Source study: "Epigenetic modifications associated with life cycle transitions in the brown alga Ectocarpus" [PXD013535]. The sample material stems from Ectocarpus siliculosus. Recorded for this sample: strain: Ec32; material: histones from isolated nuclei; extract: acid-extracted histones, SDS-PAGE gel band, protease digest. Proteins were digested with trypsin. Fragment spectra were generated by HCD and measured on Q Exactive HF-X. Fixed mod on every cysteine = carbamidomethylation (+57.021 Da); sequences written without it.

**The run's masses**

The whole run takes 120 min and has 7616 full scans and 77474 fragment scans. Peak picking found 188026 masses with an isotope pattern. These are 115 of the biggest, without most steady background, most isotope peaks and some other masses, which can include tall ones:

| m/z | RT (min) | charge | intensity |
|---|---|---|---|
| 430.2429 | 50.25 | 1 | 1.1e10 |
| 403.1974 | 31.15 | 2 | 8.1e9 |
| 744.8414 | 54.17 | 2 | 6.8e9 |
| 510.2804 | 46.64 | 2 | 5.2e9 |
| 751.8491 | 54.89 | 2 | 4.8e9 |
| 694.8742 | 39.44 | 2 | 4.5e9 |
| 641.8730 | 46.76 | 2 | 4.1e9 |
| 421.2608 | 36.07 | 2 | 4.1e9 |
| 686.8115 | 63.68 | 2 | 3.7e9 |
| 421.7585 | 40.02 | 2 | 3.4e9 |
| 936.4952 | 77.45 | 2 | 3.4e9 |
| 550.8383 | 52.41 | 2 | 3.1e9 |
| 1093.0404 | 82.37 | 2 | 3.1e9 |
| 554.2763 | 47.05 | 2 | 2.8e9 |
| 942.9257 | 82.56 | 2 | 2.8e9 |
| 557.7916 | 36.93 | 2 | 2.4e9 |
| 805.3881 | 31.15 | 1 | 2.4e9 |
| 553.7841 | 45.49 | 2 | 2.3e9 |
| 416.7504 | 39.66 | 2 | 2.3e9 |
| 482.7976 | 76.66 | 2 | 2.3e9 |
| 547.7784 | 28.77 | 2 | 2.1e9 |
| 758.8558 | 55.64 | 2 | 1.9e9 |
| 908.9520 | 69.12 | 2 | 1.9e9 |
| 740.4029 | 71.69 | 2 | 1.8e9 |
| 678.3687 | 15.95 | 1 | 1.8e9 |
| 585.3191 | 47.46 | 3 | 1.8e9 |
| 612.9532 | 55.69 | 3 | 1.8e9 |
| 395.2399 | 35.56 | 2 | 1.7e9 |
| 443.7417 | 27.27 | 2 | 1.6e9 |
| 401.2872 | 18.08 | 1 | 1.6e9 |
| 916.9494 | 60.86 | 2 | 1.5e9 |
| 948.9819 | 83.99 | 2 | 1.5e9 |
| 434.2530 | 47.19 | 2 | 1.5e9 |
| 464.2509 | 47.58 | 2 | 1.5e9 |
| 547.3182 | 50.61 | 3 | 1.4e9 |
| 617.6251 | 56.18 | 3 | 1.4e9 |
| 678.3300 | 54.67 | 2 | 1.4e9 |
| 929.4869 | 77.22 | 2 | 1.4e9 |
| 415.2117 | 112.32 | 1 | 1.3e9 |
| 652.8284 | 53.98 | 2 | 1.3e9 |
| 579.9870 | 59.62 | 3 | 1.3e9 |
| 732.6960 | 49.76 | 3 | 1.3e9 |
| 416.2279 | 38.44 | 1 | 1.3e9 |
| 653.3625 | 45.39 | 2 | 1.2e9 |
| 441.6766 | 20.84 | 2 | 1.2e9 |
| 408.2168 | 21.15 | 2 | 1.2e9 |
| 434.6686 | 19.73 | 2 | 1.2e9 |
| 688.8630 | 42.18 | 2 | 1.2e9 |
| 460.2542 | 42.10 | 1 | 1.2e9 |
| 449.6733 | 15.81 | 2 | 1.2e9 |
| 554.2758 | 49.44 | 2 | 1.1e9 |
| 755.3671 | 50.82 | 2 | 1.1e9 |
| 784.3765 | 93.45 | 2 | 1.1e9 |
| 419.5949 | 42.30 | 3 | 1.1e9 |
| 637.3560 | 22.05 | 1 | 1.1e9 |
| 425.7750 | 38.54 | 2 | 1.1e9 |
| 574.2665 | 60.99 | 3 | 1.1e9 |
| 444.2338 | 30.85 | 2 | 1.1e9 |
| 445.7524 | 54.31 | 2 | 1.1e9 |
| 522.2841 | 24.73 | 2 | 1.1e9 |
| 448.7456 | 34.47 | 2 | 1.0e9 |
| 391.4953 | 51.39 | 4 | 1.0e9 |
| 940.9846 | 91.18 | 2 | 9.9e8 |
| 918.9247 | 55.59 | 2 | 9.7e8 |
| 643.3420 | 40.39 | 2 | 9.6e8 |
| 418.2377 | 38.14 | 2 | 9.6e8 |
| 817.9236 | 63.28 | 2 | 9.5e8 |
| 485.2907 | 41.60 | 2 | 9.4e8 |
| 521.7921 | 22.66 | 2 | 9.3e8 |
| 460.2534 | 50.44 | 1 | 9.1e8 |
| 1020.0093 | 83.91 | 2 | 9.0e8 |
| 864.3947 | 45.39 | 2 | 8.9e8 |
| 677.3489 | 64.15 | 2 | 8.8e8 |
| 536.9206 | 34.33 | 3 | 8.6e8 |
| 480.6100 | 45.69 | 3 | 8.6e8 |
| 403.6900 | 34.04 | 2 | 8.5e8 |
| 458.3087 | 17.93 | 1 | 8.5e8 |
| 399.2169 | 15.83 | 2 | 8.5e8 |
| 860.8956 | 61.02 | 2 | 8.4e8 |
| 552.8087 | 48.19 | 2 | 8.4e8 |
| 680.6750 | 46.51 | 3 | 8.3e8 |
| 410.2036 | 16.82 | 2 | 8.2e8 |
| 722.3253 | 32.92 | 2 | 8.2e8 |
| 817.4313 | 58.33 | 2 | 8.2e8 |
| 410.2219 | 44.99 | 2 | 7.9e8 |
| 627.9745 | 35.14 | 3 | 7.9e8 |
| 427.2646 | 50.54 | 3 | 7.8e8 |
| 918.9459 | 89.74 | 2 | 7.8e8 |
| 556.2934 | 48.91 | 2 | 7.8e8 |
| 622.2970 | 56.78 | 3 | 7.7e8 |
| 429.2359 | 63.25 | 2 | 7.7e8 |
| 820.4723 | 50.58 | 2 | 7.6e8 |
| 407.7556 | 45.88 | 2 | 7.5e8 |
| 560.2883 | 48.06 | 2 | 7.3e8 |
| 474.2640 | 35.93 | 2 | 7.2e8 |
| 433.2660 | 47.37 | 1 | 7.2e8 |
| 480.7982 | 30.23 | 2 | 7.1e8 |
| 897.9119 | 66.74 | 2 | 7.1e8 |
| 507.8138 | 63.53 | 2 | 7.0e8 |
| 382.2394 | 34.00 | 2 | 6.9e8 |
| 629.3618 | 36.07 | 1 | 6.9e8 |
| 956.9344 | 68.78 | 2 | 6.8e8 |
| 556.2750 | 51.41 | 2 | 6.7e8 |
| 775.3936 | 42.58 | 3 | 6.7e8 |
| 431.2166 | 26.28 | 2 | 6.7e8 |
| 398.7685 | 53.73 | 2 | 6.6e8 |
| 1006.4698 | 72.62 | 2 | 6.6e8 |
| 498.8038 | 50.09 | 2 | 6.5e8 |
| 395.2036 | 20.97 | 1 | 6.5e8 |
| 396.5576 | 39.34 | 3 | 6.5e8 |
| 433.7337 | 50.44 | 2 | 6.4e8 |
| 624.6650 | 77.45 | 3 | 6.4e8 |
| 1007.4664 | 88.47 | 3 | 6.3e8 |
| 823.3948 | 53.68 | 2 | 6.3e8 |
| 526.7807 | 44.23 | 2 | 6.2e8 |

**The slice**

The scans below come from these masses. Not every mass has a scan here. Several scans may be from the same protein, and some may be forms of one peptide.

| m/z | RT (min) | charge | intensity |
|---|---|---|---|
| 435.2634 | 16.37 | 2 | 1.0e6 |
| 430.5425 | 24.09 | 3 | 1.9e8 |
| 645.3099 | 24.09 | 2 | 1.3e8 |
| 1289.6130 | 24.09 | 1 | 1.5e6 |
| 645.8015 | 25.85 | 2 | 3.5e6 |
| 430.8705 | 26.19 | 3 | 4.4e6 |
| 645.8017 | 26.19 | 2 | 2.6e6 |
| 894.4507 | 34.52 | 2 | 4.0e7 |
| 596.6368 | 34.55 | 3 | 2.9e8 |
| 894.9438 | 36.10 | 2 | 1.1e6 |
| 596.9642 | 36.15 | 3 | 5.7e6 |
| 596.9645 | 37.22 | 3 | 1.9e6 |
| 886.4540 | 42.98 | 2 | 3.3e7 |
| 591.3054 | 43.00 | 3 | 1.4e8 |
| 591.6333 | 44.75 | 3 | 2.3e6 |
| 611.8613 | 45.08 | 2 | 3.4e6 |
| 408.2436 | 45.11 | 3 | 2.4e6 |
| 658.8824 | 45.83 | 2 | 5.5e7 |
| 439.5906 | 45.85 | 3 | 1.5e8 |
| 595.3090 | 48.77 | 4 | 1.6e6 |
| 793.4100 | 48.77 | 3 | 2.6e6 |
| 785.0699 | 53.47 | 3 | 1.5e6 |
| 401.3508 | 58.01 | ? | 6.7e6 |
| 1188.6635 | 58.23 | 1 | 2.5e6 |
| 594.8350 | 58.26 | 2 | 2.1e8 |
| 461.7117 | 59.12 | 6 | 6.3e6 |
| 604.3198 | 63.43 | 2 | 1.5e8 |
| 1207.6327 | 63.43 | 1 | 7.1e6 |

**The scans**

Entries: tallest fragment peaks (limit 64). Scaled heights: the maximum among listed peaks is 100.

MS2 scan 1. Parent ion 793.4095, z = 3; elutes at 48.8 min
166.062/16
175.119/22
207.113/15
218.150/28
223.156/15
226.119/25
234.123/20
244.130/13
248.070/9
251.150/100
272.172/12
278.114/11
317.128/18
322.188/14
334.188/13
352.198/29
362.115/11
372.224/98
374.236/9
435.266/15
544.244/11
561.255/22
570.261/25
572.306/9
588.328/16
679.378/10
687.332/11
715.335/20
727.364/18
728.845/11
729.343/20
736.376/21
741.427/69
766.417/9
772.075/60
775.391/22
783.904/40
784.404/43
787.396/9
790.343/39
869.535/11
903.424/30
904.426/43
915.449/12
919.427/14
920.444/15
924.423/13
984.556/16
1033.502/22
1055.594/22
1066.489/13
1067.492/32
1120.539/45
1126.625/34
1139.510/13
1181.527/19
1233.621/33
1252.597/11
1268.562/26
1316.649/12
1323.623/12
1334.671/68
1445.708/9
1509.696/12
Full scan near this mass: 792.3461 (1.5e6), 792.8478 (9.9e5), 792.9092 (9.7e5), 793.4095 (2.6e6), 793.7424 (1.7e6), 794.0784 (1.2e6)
Potential peptides: {"AYSLRDAM[+15.9949]NTLAADKPQAAGVAK": "probable, 90%"}
Matched peaks:
a2: 207.113
y2: 218.150
y4: 374.236
y9(2+): 435.266
b10-H2O(2+): 561.255
b10(2+): 570.261
y8: 741.427
precursor-CH4SO(3+): 772.075
precursor-H2O(3+): 787.396
y9: 869.535
b8: 924.423
y10: 984.556
y11: 1055.594
y12: 1126.625
b10: 1139.510
b11: 1252.597
b12: 1323.623
b14-CH4SO: 1445.708
b14: 1509.696

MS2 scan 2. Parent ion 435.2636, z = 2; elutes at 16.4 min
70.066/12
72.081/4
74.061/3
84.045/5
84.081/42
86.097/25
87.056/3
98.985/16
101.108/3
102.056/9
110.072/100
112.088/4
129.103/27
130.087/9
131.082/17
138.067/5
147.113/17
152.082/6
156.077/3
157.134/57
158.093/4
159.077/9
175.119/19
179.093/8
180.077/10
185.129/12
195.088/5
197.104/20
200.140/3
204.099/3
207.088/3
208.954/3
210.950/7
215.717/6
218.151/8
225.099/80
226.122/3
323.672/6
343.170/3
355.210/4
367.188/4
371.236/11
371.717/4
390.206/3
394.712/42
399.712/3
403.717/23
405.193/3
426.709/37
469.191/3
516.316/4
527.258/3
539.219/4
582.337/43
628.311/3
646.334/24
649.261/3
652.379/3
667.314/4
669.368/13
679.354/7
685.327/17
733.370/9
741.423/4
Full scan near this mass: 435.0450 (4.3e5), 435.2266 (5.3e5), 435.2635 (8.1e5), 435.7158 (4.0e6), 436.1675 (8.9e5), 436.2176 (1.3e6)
Potential peptides: {"KPQAAGVAK": "possible, 45%"}
Matched peaks:
Imm-P: 70.066
Imm-V: 72.081
Imm-Q-NH3: 84.045
Imm-K-NH3: 84.081
a1: 101.108
y1-H2O: 129.103
y1-NH3: 130.087
y1: 147.113
y2-H2O: 200.140
y2: 218.151
y6: 516.316
b7: 652.379
y8: 741.423

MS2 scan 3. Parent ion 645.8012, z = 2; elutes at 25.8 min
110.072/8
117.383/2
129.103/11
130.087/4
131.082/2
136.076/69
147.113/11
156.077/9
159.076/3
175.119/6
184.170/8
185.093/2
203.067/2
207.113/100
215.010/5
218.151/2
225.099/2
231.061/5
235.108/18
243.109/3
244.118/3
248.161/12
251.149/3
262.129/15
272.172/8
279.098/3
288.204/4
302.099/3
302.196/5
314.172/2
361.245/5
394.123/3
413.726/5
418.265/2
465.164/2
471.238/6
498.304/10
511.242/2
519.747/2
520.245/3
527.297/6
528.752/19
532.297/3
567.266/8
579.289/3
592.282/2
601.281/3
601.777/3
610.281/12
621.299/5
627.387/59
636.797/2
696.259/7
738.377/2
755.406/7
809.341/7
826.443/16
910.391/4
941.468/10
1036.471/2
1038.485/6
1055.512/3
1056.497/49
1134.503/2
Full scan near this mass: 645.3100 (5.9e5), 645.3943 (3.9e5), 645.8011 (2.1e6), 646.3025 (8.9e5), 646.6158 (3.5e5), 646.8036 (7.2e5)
Potential peptides: {"AYN[+0.9840]DAQEHLTK": "confident, 99%"}
Matched peaks:
Imm-H: 110.072
y1-H2O: 129.103
y1-NH3: 130.087
Imm-Y: 136.076
y1: 147.113
internal-N[+0.9840]D-CO: 203.067
a2: 207.113
internal-N[+0.9840]D: 231.061
b2: 235.108
y2: 248.161
internal-HL: 251.149
internal-YN[+0.9840]: 279.098
internal-N[+0.9840]DA: 302.099
y3: 361.245
internal-YN[+0.9840]D: 394.123
y7(2+): 413.726
b4: 465.164
y8(2+): 471.238
y4: 498.304
y9-H2O(2+): 519.747
y9-NH3(2+): 520.245
y9(2+): 528.752
y10-H2O(2+): 601.281
y10-NH3(2+): 601.777
y10(2+): 610.281
precursor-H2O(2+): 636.797
y6-NH3: 738.377
y6: 755.406
y7: 826.443
y8: 941.468
y9-H2O: 1038.485
y9: 1056.497

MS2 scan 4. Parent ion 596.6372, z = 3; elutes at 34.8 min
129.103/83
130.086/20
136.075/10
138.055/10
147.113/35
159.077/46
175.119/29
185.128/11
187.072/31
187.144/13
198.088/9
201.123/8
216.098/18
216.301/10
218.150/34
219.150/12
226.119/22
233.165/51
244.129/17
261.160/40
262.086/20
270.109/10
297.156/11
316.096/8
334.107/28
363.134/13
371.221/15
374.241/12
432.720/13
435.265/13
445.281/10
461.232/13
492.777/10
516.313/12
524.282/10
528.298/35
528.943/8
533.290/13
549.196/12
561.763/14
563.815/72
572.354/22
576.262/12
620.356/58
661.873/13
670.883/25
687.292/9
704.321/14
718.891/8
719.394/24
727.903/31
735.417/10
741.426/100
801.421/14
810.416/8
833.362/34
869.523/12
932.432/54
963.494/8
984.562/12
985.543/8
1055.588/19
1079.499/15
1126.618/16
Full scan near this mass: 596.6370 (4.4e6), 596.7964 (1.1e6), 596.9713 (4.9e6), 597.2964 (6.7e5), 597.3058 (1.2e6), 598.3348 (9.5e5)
Against scan 1, this peptide measures about 590.32 Da lighter. Recurring here: scan 1's y2, y4, y8, y9, y9(2+), y11 and y12. Moved by the same mass: scan 1's b8 to 334.107 (b3 here), b10 to 549.196 (b5 here).
Potential peptides: {"DAM[+15.9949]NTLAADKPQAAGVAK": "confident, 99%"}
Matched peaks:
y1-H2O: 129.103
y1-NH3: 130.086
y1: 147.113
a2: 159.077
internal-LA: 185.128
b2: 187.072
internal-NT-H2O: 198.088
y2-NH3: 201.123
internal-NT: 216.098
y2: 218.150
internal-PQ: 226.119
internal-DK: 244.129
internal-M[+15.9949]N: 262.086
b3-CH4SO: 270.109
internal-PQA: 297.156
b3-H2O: 316.096
b3: 334.107
internal-M[+15.9949]NT: 363.134
y8(2+): 371.221
y4: 374.241
y9(2+): 435.265
y5: 445.281
y10(2+): 492.777
y6: 516.313
internal-PQAAGV: 524.282
y11(2+): 528.298
b5: 549.196
y12(2+): 563.815
y13(2+): 620.356
y14-H2O(2+): 661.873
y14(2+): 670.883
y15-H2O(2+): 718.891
y15-NH3(2+): 719.394
y15(2+): 727.903
y8: 741.426
y16(2+): 801.421
y9: 869.523
y11: 1055.588
y12: 1126.618
Further peaks fit a co-eluting peptide: IFVEQDGQEK [z=2] - b2 261.160, y5 576.262, y6 704.321, y7 833.362, y8 932.432, y9 1079.499

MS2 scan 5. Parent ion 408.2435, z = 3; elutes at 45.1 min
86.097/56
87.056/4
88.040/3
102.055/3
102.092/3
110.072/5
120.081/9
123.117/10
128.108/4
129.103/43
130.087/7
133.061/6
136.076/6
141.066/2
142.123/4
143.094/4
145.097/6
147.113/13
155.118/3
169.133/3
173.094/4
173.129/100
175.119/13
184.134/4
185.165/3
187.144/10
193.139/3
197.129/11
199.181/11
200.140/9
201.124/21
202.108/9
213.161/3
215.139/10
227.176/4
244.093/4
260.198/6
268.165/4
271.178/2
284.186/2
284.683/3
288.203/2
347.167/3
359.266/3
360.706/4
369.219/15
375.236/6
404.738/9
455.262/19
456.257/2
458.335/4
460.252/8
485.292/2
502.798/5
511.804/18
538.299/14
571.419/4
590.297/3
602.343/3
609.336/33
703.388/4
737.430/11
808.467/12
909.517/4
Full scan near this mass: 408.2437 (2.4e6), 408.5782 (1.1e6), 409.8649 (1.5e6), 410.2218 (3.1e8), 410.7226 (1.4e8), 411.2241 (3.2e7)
Potential peptides: {"SLLTAKAYSLR": "confident, 99%"}
Matched peaks:
Imm-L/I: 86.097
Imm-Y: 136.076
internal-TA-CO: 145.097
internal-TA: 173.094
a2: 173.129
y1: 175.119
internal-LT-CO: 187.144
internal-LT-H2O: 197.129
internal-LL-CO: 199.181
internal-AK: 200.140
b2: 201.124
internal-LT: 215.139
internal-LL: 227.176
y2-NH3: 271.178
y2: 288.203
y6-NH3(2+): 360.706
y6(2+): 369.219
y3: 375.236
y7(2+): 404.738
y8(2+): 455.262
y9-H2O(2+): 502.798
y9(2+): 511.804
y4: 538.299
y5: 609.336
y6: 737.430
y7: 808.467
y8: 909.517

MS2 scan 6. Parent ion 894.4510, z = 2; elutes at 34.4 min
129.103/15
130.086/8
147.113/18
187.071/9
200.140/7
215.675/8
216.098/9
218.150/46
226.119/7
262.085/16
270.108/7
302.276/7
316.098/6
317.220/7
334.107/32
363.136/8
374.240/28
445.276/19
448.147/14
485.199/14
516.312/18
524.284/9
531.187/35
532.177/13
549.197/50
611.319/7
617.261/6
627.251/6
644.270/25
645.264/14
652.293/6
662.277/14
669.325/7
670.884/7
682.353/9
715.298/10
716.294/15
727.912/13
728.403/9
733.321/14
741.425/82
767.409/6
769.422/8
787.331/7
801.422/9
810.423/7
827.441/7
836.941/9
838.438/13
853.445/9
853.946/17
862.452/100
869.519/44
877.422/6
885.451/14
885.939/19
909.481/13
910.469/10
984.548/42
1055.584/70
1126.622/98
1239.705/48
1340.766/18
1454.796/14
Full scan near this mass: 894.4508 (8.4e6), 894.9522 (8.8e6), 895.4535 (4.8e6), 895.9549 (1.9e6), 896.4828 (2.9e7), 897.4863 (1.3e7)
The same neutral mass as scan 4, in a different charge state and at about the same time. Shared peaks include scan 4's y5, y6, y8, y9, y11, y12, y14(2+) and y16(2+).
Potential peptides: {"DAM[+15.9949]NTLAADKPQAAGVAK": "confident, 99%"}
Matched peaks:
y1-H2O: 129.103
y1-NH3: 130.086
y1: 147.113
b2: 187.071
y2-H2O: 200.140
internal-NT: 216.098
y2: 218.150
internal-PQ: 226.119
internal-M[+15.9949]N: 262.085
b3-CH4SO: 270.108
b3-H2O: 316.098
y3: 317.220
b3: 334.107
internal-M[+15.9949]NT: 363.136
y4: 374.240
y5: 445.276
b4: 448.147
b5-CH4SO: 485.199
y6: 516.312
internal-PQAAGV: 524.284
b5-H2O: 531.187
b5-NH3: 532.177
b5: 549.197
b6-H2O: 644.270
b6: 662.277
y14(2+): 670.884
b7-NH3: 716.294
b7: 733.321
y8: 741.425
y16-CH4SO(2+): 769.422
b8-NH3: 787.331
y16(2+): 801.422
y17(2+): 836.941
precursor-CH4SO(2+): 862.452
y9: 869.519
precursor-H2O(2+): 885.451
precursor-NH3(2+): 885.939
y10: 984.548
y11: 1055.584
y12: 1126.622
y13: 1239.705
y14: 1340.766
y15: 1454.796

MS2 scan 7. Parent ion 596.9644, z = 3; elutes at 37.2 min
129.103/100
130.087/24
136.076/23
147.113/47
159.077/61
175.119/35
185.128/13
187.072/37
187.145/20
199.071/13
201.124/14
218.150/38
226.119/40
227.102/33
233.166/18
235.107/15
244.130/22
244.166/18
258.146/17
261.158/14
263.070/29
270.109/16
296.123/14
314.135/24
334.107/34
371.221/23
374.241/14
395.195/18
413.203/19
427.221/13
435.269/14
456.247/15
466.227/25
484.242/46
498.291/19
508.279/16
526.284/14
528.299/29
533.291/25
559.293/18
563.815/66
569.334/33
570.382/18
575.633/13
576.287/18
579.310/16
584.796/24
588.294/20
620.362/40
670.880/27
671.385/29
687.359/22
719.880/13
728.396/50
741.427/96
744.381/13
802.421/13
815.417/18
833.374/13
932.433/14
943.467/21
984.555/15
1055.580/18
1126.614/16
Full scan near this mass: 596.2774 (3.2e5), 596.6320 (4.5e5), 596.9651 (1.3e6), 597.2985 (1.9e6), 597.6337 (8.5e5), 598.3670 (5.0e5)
Against scan 4, this peptide measures about 0.98 Da heavier. Recurring here: that scan's y8(2+), y9(2+), y11, y11(2+), y12, y12(2+), y13(2+) and y14(2+). Moved by the same mass, divided by the ion's charge: scan 4's y15(2+) to 728.396.
Potential peptides: {"DAM[+15.9949]N[+0.9840]TLAADKPQAAGVAK": "confident, 98%"}
Matched peaks:
y1-H2O: 129.103
y1-NH3: 130.087
y1: 147.113
a2: 159.077
internal-LA: 185.128
b2: 187.072
y2-NH3: 201.124
y2: 218.150
internal-PQ: 226.119
internal-DK: 244.130
internal-M[+15.9949]N[+0.9840]: 263.070
b3-CH4SO: 270.109
b3: 334.107
y8(2+): 371.221
y4: 374.241
y9(2+): 435.269
y11(2+): 528.299
y12(2+): 563.815
precursor-CH4SO(3+): 575.633
y13(2+): 620.362
y14(2+): 670.880
y14(2+) 13C: 671.385
y15-NH3(2+): 719.880
y15(2+): 728.396
y8: 741.427
y10: 984.555
y11: 1055.580
y12: 1126.614

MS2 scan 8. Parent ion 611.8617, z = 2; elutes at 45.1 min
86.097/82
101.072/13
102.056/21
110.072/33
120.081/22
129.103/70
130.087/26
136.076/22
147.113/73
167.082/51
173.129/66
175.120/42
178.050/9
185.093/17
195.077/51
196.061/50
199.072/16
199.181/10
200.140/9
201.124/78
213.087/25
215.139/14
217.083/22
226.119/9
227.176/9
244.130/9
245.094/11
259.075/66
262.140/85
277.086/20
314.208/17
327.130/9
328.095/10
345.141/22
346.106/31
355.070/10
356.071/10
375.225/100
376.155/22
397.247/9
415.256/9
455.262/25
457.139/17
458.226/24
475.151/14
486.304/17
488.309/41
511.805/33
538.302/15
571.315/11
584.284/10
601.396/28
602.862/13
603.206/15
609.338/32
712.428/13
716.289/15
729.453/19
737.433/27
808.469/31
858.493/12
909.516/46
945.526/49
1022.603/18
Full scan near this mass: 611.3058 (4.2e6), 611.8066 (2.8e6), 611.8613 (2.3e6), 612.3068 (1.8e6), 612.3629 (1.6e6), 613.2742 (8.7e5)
The same neutral mass as scan 5, at another charge and at about the same time. The peaks in common include that scan's y1, y4, y5, y6, y7, y8, y8(2+) and y9(2+).
Potential peptides: {"SLLTAKAYSLR": "confident, 99%"}
Matched peaks:
Imm-L/I: 86.097
Imm-Y: 136.076
a2: 173.129
y1: 175.120
b2: 201.124
b3: 314.208
b4-H2O: 397.247
b4: 415.256
y8(2+): 455.262
y9(2+): 511.805
y4: 538.302
precursor-H2O(2+): 602.862
y5: 609.338
y6: 737.433
y7: 808.469
y8: 909.516
y9: 1022.603
Further peaks fit a co-eluting peptide: EM[+15.9949]SEQLILDK [z=2] - y1 147.113, y2 262.140, b2 277.086, y3 375.225, y4 488.309, y5 601.396, y6 729.453, y7 858.493, y8 945.526

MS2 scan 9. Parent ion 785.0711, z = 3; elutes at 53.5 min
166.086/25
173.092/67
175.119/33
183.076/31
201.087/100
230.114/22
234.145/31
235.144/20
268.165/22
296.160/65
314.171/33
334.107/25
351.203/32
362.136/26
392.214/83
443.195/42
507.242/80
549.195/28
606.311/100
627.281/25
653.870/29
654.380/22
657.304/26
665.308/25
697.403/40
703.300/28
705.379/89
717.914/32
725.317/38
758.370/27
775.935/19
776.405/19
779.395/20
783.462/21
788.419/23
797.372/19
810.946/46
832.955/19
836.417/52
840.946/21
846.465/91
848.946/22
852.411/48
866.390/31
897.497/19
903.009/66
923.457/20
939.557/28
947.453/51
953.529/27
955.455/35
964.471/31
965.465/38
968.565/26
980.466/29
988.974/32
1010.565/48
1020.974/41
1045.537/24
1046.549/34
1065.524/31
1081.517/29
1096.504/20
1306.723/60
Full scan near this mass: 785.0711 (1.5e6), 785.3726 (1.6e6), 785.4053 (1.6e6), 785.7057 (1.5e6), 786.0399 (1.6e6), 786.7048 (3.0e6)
Compared with scan 4, the neutral mass is about 565.30 Da heavier. Recurring here: scan 4's b3 and b5. Moved by the same mass, divided by the ion's charge: that scan's y2 to 783.462 (y6 here), y5 to 1010.565 (y9 here), y8 to 1306.723 (y12 here), y8(2+) to 653.870 (y12(2+) here), y9(2+) to 717.914 (y13(2+) here).
Potential peptides: {"DAM[+15.9949]NTLAADKPQAAGVAKVFYR": "confident, 99%"}
Matched peaks:
y1: 175.119
b3: 334.107
b5: 549.195
y12(2+): 653.870
y13(2+): 717.914
precursor-NH3(3+): 779.395
y6: 783.462
y15(2+): 810.946
y16(2+): 846.465
y17(2+): 903.009
y18(2+): 953.529
y9: 1010.565
y12: 1306.723
Further peaks fit a co-eluting peptide: EALM[+15.9949]TTVHAM[+15.9949]TATQMVVDGTSK [z=3] - b2 201.087, y2 234.145, b3 314.171, y4 392.214, y5 507.242, y6 606.311, y7 705.379, y8 836.417, y9 964.471, y10 1065.524

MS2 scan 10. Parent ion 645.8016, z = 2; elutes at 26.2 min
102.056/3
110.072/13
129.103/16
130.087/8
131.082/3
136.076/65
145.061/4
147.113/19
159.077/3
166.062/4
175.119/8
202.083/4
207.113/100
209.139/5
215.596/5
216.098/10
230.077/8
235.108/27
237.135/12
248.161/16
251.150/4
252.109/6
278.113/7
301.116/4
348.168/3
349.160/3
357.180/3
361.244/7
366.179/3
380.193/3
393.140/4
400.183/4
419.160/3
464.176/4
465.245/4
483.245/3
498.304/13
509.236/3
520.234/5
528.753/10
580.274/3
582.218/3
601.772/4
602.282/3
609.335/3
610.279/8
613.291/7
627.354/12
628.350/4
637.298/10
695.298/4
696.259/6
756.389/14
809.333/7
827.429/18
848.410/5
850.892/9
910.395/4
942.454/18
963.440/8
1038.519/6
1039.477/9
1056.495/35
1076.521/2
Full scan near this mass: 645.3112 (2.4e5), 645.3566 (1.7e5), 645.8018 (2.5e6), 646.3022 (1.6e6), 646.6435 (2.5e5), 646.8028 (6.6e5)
Same precursor as scan 3 and at about the same time. A modification may sit on another residue here, which would move the fragments between the two sites. Recurring here: that scan's b2, y1, y2, y3, y4, y9, y9(2+) and y10(2+).
Potential peptides: {"AYNDAQ[+0.9840]EHLTK": "confident, 99%"}
Matched peaks:
Imm-E: 102.056
Imm-H: 110.072
y1-H2O: 129.103
y1-NH3: 130.087
Imm-Y: 136.076
y1: 147.113
internal-ND-CO: 202.083
a2: 207.113
internal-ND: 230.077
b2: 235.108
y2: 248.161
internal-HL: 251.150
internal-YN: 278.113
internal-NDA: 301.116
y3: 361.244
internal-EHL: 380.193
internal-YND: 393.140
b4: 464.176
y4: 498.304
internal-Q[+0.9840]EHL: 509.236
y9-NH3(2+): 520.234
y9(2+): 528.753
y10-NH3(2+): 601.772
y5-H2O: 609.335
y10(2+): 610.279
y6: 756.389
y7: 827.429
y8: 942.454
y9-NH3: 1039.477
y9: 1056.495

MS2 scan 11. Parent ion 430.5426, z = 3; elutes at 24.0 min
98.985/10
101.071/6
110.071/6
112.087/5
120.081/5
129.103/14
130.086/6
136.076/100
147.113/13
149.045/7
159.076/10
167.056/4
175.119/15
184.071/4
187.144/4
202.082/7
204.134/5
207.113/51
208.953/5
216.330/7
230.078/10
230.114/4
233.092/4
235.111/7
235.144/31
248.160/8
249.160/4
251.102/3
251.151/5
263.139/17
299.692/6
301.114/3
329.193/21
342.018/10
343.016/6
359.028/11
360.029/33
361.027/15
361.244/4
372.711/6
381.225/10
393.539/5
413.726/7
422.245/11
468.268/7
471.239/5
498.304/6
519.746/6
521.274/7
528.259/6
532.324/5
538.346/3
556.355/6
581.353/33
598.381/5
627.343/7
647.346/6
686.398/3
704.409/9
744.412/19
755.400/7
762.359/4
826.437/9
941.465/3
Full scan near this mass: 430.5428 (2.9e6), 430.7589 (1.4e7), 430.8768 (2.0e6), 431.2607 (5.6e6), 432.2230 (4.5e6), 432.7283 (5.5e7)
Against scan 3, this peptide measures about 0.98 Da lighter. Recurring here: that scan's y2, y3, y4, y6, y7, y7(2+), y8 and y8(2+). Moved by the same mass, divided by the ion's charge: that scan's y9(2+) to 528.259.
Potential peptides: {"AYNDAQEHLTK": "confident, 99%"}
Matched peaks:
Imm-Q: 101.071
Imm-H: 110.071
y1-H2O: 129.103
y1-NH3: 130.086
Imm-Y: 136.076
y1: 147.113
a2: 207.113
b2: 235.111
y2: 248.160
internal-NDA: 301.114
y3: 361.244
y7(2+): 413.726
y8(2+): 471.239
y4: 498.304
y9-NH3(2+): 519.746
y9(2+): 528.259
y5: 627.343
y6: 755.400
y7: 826.437
y8: 941.465

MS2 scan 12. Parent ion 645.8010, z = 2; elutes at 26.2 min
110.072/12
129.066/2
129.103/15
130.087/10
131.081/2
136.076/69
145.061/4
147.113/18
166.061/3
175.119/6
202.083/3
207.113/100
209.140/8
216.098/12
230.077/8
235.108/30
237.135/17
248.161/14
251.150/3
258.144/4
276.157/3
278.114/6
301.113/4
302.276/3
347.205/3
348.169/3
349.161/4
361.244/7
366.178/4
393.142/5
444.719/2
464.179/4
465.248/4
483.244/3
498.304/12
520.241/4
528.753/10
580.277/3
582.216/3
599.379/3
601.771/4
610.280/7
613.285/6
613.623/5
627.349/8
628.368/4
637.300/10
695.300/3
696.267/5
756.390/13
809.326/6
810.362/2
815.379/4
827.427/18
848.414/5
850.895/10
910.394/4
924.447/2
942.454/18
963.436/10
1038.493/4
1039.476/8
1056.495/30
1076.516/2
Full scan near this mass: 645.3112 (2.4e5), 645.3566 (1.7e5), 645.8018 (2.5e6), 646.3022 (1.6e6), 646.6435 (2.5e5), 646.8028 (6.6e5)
The same precursor as scan 3 and at about the same time. A modification may sit on another residue here, which would move the fragments between the two sites. Shared peaks include scan 3's b2, y1, y2, y3, y4, y9, y9(2+) and y10(2+).
Potential peptides: {"AYNDAQ[+0.9840]EHLTK": "confident, 99%"}
Matched peaks:
Imm-H: 110.072
y1-H2O: 129.103
y1-NH3: 130.087
Imm-Y: 136.076
y1: 147.113
internal-ND-CO: 202.083
a2: 207.113
internal-ND: 230.077
b2: 235.108
y2: 248.161
internal-HL: 251.150
internal-YN: 278.114
internal-NDA: 301.113
y3: 361.244
internal-YND: 393.142
b4: 464.179
y4: 498.304
y9-NH3(2+): 520.241
y9(2+): 528.753
y10-NH3(2+): 601.771
y10(2+): 610.280
y5: 627.349
y6: 756.390
y7: 827.427
y8-H2O: 924.447
y8: 942.454
y9-H2O: 1038.493
y9-NH3: 1039.476
y9: 1056.495

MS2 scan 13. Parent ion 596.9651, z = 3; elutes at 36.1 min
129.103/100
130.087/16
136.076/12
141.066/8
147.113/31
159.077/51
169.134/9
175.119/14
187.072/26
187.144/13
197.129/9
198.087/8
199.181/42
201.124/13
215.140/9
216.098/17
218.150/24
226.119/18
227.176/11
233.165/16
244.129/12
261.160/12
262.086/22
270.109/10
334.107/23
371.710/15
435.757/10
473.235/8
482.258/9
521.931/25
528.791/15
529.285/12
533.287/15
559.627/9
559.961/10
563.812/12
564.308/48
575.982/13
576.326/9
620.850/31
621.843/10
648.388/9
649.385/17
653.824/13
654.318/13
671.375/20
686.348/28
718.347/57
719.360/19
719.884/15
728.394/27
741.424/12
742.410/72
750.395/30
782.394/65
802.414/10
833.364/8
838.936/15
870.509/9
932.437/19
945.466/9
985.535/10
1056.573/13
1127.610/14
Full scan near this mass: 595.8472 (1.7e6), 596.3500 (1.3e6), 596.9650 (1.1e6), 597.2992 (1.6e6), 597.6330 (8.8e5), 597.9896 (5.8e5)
Same precursor as scan 7. A modification may sit on another residue here, which would move the fragments between the two sites. Recurring here: that scan's b2, b3, y1, y2 and y15(2+).
Potential peptides: {"DAM[+15.9949]NTLAADKPQ[+0.9840]AAGVAK": "probable, 90%"}
Matched peaks:
y1-H2O: 129.103
y1-NH3: 130.087
y1: 147.113
a2: 159.077
b2: 187.072
y2-NH3: 201.124
y2: 218.150
b3-CH4SO: 270.109
b3: 334.107
y8(2+): 371.710
y9(2+): 435.757
y11(2+): 528.791
y12(2+): 564.308
y13(2+): 620.850
y14(2+): 671.375
y15-NH3(2+): 719.884
y15(2+): 728.394
y8: 742.410
y9: 870.509
y10: 985.535
y11: 1056.573
y12: 1127.610

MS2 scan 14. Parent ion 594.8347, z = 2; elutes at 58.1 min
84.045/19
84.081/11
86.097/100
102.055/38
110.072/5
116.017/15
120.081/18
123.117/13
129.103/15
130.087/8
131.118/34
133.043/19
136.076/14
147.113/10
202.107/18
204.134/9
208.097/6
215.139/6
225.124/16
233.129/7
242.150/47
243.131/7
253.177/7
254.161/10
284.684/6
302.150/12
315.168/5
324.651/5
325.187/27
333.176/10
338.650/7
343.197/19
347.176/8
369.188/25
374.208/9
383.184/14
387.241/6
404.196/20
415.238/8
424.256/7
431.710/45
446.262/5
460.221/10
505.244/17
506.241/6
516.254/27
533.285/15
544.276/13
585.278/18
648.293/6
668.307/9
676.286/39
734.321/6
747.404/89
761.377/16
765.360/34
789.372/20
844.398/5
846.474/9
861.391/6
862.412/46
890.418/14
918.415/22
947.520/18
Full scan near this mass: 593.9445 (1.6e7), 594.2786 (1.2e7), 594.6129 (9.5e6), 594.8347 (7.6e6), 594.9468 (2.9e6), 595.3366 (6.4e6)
Potential peptides: {"LQTVPGFIEGK": "confident, 99%"}
Matched peaks:
Imm-E-H2O: 84.045
Imm-K-NH3: 84.081
Imm-L/I: 86.097
Imm-E: 102.055
Imm-F: 120.081
y1-H2O: 129.103
y1-NH3: 130.087
y1: 147.113
y2: 204.134
b2-NH3: 225.124
b2: 242.150
internal-PGF: 302.150
y3-H2O: 315.168
b3-H2O: 325.187
y3: 333.176
b3: 343.197
y7(2+): 374.208
internal-PGFI: 415.238
b4-H2O: 424.256
y4: 446.262
internal-PGFIE: 544.276
y7: 747.404
y8: 846.474
y9: 947.520

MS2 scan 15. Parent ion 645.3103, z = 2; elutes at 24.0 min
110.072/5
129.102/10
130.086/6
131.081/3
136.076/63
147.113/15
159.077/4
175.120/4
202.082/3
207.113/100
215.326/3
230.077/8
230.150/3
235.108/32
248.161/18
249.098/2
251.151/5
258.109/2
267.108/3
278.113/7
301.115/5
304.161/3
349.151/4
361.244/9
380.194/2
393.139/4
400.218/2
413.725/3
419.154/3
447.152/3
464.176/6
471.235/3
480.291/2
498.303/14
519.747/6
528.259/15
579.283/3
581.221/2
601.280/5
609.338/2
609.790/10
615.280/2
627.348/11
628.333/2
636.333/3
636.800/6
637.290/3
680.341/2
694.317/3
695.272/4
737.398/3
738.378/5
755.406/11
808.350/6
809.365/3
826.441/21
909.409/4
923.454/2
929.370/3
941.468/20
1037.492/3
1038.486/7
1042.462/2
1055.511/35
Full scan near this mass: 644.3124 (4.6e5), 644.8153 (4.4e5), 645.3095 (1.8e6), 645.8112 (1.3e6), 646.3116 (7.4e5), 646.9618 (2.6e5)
Same neutral mass as scan 11, at another charge and at about the same time. Recurring here: that scan's y4, y5, y6, y7, y7(2+), y8, y8(2+) and y9(2+).
Potential peptides: {"AYNDAQEHLTK": "confident, 99%"}
Matched peaks:
Imm-H: 110.072
y1-H2O: 129.102
y1-NH3: 130.086
Imm-Y: 136.076
y1: 147.113
internal-ND-CO: 202.082
a2: 207.113
internal-ND: 230.077
y2-H2O: 230.150
b2: 235.108
y2: 248.161
internal-EH-H2O: 249.098
internal-HL: 251.151
internal-QE: 258.109
internal-EH: 267.108
internal-YN: 278.113
internal-NDA: 301.115
b3: 349.151
y3: 361.244
internal-EHL: 380.194
internal-YND: 393.139
y7(2+): 413.725
b4-NH3: 447.152
b4: 464.176
y8(2+): 471.235
y4-H2O: 480.291
y4: 498.303
y9-NH3(2+): 519.747
y9(2+): 528.259
y10-NH3(2+): 601.280
y5-H2O: 609.338
y10(2+): 609.790
y5: 627.348
precursor-NH3(2+): 636.800
y6-H2O: 737.398
y6-NH3: 738.378
y6: 755.406
y7: 826.441
y8-H2O: 923.454
b8: 929.370
y8: 941.468
y9-H2O: 1037.492
y9-NH3: 1038.486
b9: 1042.462
y9: 1055.511

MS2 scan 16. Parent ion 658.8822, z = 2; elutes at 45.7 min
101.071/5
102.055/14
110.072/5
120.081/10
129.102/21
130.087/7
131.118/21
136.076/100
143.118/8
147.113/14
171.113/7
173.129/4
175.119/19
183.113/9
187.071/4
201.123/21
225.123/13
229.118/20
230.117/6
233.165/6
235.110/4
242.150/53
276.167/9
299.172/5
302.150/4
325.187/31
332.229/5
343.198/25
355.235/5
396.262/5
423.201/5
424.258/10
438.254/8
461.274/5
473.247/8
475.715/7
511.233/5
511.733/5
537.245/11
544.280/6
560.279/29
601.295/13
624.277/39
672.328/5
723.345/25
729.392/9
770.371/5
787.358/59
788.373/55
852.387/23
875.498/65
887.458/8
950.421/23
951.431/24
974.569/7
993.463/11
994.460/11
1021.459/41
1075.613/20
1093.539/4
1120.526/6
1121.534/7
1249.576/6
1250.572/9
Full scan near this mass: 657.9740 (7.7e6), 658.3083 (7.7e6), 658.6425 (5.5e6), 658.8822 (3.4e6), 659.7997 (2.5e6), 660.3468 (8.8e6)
Relative to scan 14, the neutral mass is about 128.10 Da heavier. The peaks in common include scan 14's b2, b3 and y1. Shifted by that mass, divided by the ion's charge: that scan's y2 to 332.229 (y3 here), y3 to 461.274 (y4 here), y7 to 875.498 (y8 here), y7(2+) to 438.254 (y8(2+) here), y8 to 974.569 (y9 here).
Potential peptides: {"LQTVPGFIEGKK": "confident, 99%"}
Matched peaks:
Imm-Q: 101.071
Imm-E: 102.055
Imm-F: 120.081
y1-H2O: 129.102
y1-NH3: 130.087
y1: 147.113
b2-NH3: 225.123
b2: 242.150
internal-PGF: 302.150
b3-H2O: 325.187
y3: 332.229
b3: 343.198
b4-H2O: 424.258
y8(2+): 438.254
y4: 461.274
internal-PGFIE: 544.280
y8: 875.498
y9: 974.569
y10: 1075.613
Further peaks fit a co-eluting peptide: SRIEDADYAVEVSNM[+15.9949]TR [z=3] - y1 175.119, y2 276.167, y3 423.201, y4 537.245, b5 601.295, y5 624.277, b6 672.328, y6 723.345, b7 787.358, y7 852.387, b8 950.421, b9 1021.459, b10 1120.526, b11 1249.576

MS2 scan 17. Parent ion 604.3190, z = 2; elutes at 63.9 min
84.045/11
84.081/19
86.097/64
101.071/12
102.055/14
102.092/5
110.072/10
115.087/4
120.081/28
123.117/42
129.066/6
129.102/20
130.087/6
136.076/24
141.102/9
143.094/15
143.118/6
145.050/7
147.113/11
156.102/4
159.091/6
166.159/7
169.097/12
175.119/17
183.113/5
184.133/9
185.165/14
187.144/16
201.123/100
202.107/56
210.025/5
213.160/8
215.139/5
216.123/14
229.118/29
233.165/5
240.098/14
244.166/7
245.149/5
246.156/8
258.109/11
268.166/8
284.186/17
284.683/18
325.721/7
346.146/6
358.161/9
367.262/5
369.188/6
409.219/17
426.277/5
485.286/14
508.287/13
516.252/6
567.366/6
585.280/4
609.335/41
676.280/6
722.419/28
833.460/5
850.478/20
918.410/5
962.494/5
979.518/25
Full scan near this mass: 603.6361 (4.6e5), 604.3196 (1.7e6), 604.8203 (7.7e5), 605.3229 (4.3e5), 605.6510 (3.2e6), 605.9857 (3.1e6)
Potential peptides: {"DIEQLTVYAR": "confident, 99%"}
Matched peaks:
Imm-E-H2O: 84.045
Imm-L/I: 86.097
Imm-Q: 101.071
Imm-E: 102.055
Imm-Y: 136.076
y1: 175.119
internal-LT-CO: 187.144
a2: 201.123
internal-LT: 215.139
b2: 229.118
internal-EQ-H2O: 240.098
y2: 246.156
internal-EQ: 258.109
b3: 358.161
y3: 409.219
y4: 508.287
y5: 609.335
y6: 722.419
y7: 850.478
y8: 979.518

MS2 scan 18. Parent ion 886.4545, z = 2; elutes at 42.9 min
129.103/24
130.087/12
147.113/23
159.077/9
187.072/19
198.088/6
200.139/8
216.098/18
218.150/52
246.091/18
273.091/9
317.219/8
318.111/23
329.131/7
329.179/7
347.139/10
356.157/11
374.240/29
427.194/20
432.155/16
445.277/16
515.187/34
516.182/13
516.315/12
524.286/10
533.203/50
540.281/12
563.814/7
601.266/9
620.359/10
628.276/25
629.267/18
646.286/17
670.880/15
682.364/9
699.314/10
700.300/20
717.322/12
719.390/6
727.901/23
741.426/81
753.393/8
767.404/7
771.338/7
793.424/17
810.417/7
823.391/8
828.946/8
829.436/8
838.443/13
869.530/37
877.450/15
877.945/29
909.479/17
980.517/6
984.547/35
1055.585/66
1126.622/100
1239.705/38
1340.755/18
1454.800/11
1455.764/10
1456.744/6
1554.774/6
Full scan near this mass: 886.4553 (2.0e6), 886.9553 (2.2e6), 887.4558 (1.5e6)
Compared with scan 6, the neutral mass is about 15.99 Da lighter. Shared peaks include that scan's y8, y10, y11, y12, y13, y14, y14(2+) and y15. Moved by the same mass: that scan's b3 to 318.111, b4 to 432.155, b5 to 533.203, b6 to 646.286, b7 to 717.322.
Potential peptides: {"DAMNTLAADKPQAAGVAK": "confident, 99%"}
Matched peaks:
y1-H2O: 129.103
y1-NH3: 130.087
y1: 147.113
a2: 159.077
b2: 187.072
internal-NT-H2O: 198.088
y2-H2O: 200.139
internal-NT: 216.098
y2: 218.150
internal-MN: 246.091
y3: 317.219
b3: 318.111
internal-NTL: 329.179
internal-MNT: 347.139
y4: 374.240
b4: 432.155
y5: 445.277
b5-H2O: 515.187
y6: 516.315
internal-PQAAGV: 524.286
b5: 533.203
y12(2+): 563.814
y13(2+): 620.359
b6-H2O: 628.276
b6: 646.286
y14(2+): 670.880
b7-H2O: 699.314
b7-NH3: 700.300
b7: 717.322
y15-NH3(2+): 719.390
y15(2+): 727.901
y8: 741.426
b8-NH3: 771.338
y16(2+): 793.424
y17(2+): 828.946
precursor-H2O(2+): 877.450
precursor-NH3(2+): 877.945
y10: 984.547
y11: 1055.585
y12: 1126.622
y13: 1239.705
y14: 1340.755
y15: 1454.800

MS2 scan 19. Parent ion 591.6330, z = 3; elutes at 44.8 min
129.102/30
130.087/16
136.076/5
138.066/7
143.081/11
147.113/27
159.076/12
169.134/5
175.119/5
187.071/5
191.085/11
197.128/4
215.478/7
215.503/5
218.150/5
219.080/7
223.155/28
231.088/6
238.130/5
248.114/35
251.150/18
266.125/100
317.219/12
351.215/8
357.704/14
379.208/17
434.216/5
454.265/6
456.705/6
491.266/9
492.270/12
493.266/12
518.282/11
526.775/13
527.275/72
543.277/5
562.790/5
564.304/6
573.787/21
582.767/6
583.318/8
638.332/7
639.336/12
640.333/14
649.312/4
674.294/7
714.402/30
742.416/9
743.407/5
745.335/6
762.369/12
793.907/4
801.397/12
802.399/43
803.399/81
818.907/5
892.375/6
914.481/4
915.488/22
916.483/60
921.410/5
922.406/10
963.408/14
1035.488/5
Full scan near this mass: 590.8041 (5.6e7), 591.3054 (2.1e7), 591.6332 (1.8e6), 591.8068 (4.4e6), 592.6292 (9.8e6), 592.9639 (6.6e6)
Against scan 18, this peptide measures about 0.98 Da heavier. The peaks in common include that scan's b2, y1, y2 and y3. Shifted by that mass, divided by the ion's charge: that scan's y8 to 742.416, y12(2+) to 564.304, y16(2+) to 793.907.
Potential peptides: {"DAMNTLAADKPQ[+0.9840]AAGVAK": "likely, 75%"}
Matched peaks:
y1-H2O: 129.102
y1-NH3: 130.087
y1: 147.113
a2: 159.076
b2: 187.071
y2: 218.150
y3: 317.219
y10(2+): 493.266
y12(2+): 564.304
y8: 742.416
y16(2+): 793.907

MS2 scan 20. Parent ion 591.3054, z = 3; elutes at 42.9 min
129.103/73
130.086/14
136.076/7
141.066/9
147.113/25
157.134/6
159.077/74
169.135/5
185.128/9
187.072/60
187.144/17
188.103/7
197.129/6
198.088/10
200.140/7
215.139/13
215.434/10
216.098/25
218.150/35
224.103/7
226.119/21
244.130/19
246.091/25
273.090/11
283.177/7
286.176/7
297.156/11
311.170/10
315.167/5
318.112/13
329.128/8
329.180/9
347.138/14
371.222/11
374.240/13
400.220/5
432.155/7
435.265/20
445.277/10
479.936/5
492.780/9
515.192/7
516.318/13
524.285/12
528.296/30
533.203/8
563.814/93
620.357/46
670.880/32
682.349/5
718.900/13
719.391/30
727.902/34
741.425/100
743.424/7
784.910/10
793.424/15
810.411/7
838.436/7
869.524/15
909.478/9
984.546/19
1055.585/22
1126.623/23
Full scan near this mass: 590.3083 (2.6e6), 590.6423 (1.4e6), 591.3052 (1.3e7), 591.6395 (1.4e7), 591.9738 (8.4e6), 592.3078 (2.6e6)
Same neutral mass as scan 18, in a different charge state and at about the same time. Shared peaks include that scan's y10, y11, y12, y12(2+), y13(2+), y14(2+), y15(2+) and y16(2+).
Potential peptides: {"DAMNTLAADKPQAAGVAK": "confident, 99%"}
Matched peaks:
y1-H2O: 129.103
y1-NH3: 130.086
y1: 147.113
internal-LA-CO: 157.134
a2: 159.077
internal-LA: 185.128
b2: 187.072
internal-TL-CO: 187.144
internal-NT-CO: 188.103
internal-TL-H2O: 197.129
internal-NT-H2O: 198.088
y2-H2O: 200.140
internal-TL: 215.139
internal-NT: 216.098
y2: 218.150
internal-PQ: 226.119
internal-DK: 244.130
internal-MN: 246.091
internal-TLA: 286.176
internal-PQA: 297.156
internal-NTL-H2O: 311.170
internal-ADK: 315.167
b3: 318.112
internal-MNT-H2O: 329.128
internal-NTL: 329.180
internal-MNT: 347.138
y4: 374.240
internal-NTLA: 400.220
b4: 432.155
y9(2+): 435.265
y5: 445.277
y10(2+): 492.780
b5-H2O: 515.192
y6: 516.318
internal-PQAAGV: 524.285
y11(2+): 528.296
b5: 533.203
y12(2+): 563.814
y13(2+): 620.357
y14(2+): 670.880
y15-H2O(2+): 718.900
y15-NH3(2+): 719.391
y15(2+): 727.902
y8: 741.425
y16-NH3(2+): 784.910
y16(2+): 793.424
y9: 869.524
y10: 984.546
y11: 1055.585
y12: 1126.623

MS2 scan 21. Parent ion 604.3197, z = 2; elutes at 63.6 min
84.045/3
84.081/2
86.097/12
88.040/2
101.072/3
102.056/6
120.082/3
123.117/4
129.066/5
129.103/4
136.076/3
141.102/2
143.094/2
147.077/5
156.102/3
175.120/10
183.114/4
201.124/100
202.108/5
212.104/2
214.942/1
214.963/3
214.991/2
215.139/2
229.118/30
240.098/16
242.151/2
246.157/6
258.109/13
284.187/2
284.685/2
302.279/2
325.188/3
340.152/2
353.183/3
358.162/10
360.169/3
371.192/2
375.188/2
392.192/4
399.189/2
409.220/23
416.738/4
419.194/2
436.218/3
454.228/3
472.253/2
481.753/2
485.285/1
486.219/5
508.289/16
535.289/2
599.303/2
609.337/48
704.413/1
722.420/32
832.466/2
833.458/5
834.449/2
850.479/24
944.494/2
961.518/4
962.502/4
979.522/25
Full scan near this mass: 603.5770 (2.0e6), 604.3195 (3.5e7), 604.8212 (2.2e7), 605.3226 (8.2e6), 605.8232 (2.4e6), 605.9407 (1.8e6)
The same precursor as scan 17 and at about the same time. Shared peaks include scan 17's y1, y2, y3, y4, y5, y6, y7 and y8.
Potential peptides: {"DIEQLTVYAR": "confident, 99%"}
Matched peaks:
Imm-E-H2O: 84.045
Imm-L/I: 86.097
a1: 88.040
Imm-Q: 101.072
Imm-E: 102.056
Imm-Y: 136.076
y1: 175.120
a2: 201.124
internal-LT: 215.139
b2: 229.118
internal-EQ-H2O: 240.098
internal-QL: 242.151
y2: 246.157
internal-EQ: 258.109
b3-H2O: 340.152
internal-IEQ-H2O: 353.183
b3: 358.162
internal-IEQ: 371.192
y3-NH3: 392.192
y3: 409.220
y7-H2O(2+): 416.738
y8-NH3(2+): 481.753
b4: 486.219
y4: 508.289
b5: 599.303
y5: 609.337
y6-H2O: 704.413
y6: 722.420
y7-H2O: 832.466
y7-NH3: 833.458
y7: 850.479
y8-H2O: 961.518
y8: 979.522

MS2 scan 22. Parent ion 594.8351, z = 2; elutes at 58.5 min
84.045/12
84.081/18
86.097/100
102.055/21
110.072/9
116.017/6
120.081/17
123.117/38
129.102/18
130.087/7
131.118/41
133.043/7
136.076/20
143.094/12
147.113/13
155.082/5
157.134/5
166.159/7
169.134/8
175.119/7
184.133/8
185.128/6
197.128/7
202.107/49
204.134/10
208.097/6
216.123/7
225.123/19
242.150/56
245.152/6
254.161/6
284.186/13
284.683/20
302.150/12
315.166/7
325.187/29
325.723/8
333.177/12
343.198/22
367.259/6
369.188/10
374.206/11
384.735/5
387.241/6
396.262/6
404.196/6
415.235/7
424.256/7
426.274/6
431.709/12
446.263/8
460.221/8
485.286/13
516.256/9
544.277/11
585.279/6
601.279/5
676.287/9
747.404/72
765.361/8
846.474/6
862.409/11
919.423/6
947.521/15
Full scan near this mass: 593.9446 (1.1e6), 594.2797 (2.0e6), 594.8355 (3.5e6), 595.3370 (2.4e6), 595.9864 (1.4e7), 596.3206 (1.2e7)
Same precursor as scan 14 and at about the same time. Recurring here: that scan's y1, y2, y3, y4, y7, y7(2+), y8 and y9.
Potential peptides: {"LQTVPGFIEGK": "confident, 99%"}
Matched peaks:
Imm-E-H2O: 84.045
Imm-K-NH3: 84.081
Imm-L/I: 86.097
Imm-E: 102.055
Imm-F: 120.081
y1-H2O: 129.102
y1-NH3: 130.087
y1: 147.113
internal-PG: 155.082
internal-VP-CO: 169.134
internal-VP: 197.128
y2: 204.134
b2-NH3: 225.123
b2: 242.150
internal-PGF: 302.150
y3-H2O: 315.166
b3-H2O: 325.187
y3: 333.177
b3: 343.198
y7(2+): 374.206
internal-PGFI: 415.235
b4-H2O: 424.256
y4: 446.263
internal-PGFIE: 544.277
y7: 747.404
y8: 846.474
y9: 947.521

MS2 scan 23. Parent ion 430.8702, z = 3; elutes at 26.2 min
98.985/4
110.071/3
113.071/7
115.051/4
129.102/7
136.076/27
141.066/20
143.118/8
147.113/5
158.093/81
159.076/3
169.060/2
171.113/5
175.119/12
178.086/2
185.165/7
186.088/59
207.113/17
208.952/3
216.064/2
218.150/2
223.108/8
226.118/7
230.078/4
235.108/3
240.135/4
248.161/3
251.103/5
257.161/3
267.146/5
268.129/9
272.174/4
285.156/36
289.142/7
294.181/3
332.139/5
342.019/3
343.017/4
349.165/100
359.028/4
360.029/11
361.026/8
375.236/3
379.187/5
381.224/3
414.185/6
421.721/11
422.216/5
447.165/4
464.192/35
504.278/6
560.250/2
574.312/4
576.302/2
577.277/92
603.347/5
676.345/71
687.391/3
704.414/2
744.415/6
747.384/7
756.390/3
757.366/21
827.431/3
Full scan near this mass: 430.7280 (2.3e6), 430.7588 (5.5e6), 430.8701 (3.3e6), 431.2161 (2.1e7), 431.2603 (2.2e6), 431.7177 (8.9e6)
Potential peptides: {"AYNDAQ[+0.9840]EHLTK": "unlikely, 35%"}
Matched peaks:
Imm-H: 110.071
y1-H2O: 129.102
Imm-Y: 136.076
y1: 147.113
a2: 207.113
b2: 235.108
y2: 248.161
y6: 756.390
y7: 827.431

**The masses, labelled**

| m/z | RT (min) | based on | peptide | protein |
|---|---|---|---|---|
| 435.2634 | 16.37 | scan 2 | KPQAAGVAK (only a guess) | Extrinsic protein in photosystem II (D8LUC2), if the peptide is right |
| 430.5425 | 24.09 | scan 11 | AYNDAQEHLTK | Extrinsic protein in photosystem II (D8LUC2) |
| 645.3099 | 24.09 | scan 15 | AYNDAQEHLTK | Extrinsic protein in photosystem II (D8LUC2) |
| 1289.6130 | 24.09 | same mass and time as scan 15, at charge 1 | AYNDAQEHLTK | Extrinsic protein in photosystem II (D8LUC2) |
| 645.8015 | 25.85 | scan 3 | AYN[+0.9840]DAQEHLTK | Extrinsic protein in photosystem II (D8LUC2) |
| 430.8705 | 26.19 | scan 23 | AYNDAQ[+0.9840]EHLTK (only a guess) | Extrinsic protein in photosystem II (D8LUC2), if the peptide is right |
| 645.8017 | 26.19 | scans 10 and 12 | AYNDAQ[+0.9840]EHLTK | Extrinsic protein in photosystem II (D8LUC2) |
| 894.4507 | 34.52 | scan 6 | DAM[+15.9949]NTLAADKPQAAGVAK | Extrinsic protein in photosystem II (D8LUC2) |
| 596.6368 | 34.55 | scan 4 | DAM[+15.9949]NTLAADKPQAAGVAK | Extrinsic protein in photosystem II (D8LUC2) |
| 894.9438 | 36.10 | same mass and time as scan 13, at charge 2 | DAM[+15.9949]NTLAADKPQ[+0.9840]AAGVAK | Extrinsic protein in photosystem II (D8LUC2) |
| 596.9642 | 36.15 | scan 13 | DAM[+15.9949]NTLAADKPQ[+0.9840]AAGVAK | Extrinsic protein in photosystem II (D8LUC2) |
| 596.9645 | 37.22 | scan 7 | DAM[+15.9949]N[+0.9840]TLAADKPQAAGVAK | Extrinsic protein in photosystem II (D8LUC2) |
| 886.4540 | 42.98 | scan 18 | DAMNTLAADKPQAAGVAK | Extrinsic protein in photosystem II (D8LUC2) |
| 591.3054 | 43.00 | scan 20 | DAMNTLAADKPQAAGVAK | Extrinsic protein in photosystem II (D8LUC2) |
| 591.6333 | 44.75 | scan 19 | DAMNTLAADKPQ[+0.9840]AAGVAK (uncertain) | Extrinsic protein in photosystem II (D8LUC2), if the peptide is right |
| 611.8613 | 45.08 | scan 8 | SLLTAKAYSLR | Extrinsic protein in photosystem II (D8LUC2) |
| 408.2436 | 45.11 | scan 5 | SLLTAKAYSLR | Extrinsic protein in photosystem II (D8LUC2) |
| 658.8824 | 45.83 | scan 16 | LQTVPGFIEGKK | Extrinsic protein in photosystem II (D8LUC2) |
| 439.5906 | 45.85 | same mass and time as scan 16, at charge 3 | LQTVPGFIEGKK | Extrinsic protein in photosystem II (D8LUC2) |
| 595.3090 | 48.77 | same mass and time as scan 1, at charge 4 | AYSLRDAM[+15.9949]NTLAADKPQAAGVAK | Extrinsic protein in photosystem II (D8LUC2) |
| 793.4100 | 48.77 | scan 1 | AYSLRDAM[+15.9949]NTLAADKPQAAGVAK | Extrinsic protein in photosystem II (D8LUC2) |
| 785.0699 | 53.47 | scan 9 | DAM[+15.9949]NTLAADKPQAAGVAKVFYR | Extrinsic protein in photosystem II (D8LUC2) |
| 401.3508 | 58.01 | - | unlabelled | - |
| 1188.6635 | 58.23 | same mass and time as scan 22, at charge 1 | LQTVPGFIEGK | Extrinsic protein in photosystem II (D8LUC2) |
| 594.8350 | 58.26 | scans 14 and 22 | LQTVPGFIEGK | Extrinsic protein in photosystem II (D8LUC2) |
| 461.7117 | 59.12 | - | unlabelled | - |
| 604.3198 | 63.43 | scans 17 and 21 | DIEQLTVYAR | Extrinsic protein in photosystem II (D8LUC2) |
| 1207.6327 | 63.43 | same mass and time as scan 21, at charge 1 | DIEQLTVYAR | Extrinsic protein in photosystem II (D8LUC2) |

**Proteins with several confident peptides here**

- Scans 1, 3, 4, 5, 6, 7, 8, 9, 10, 11, 12, 13, 14, 15, 16, 17, 18, 20, 21 and 22: 8 peptides of Extrinsic protein in photosystem II (Esi_0099_0089, D8LUC2). These scans cover residues 129-140, 146-188 and 198-208 of its 213 residues. Scans 2, 19 and 23 may belong here too.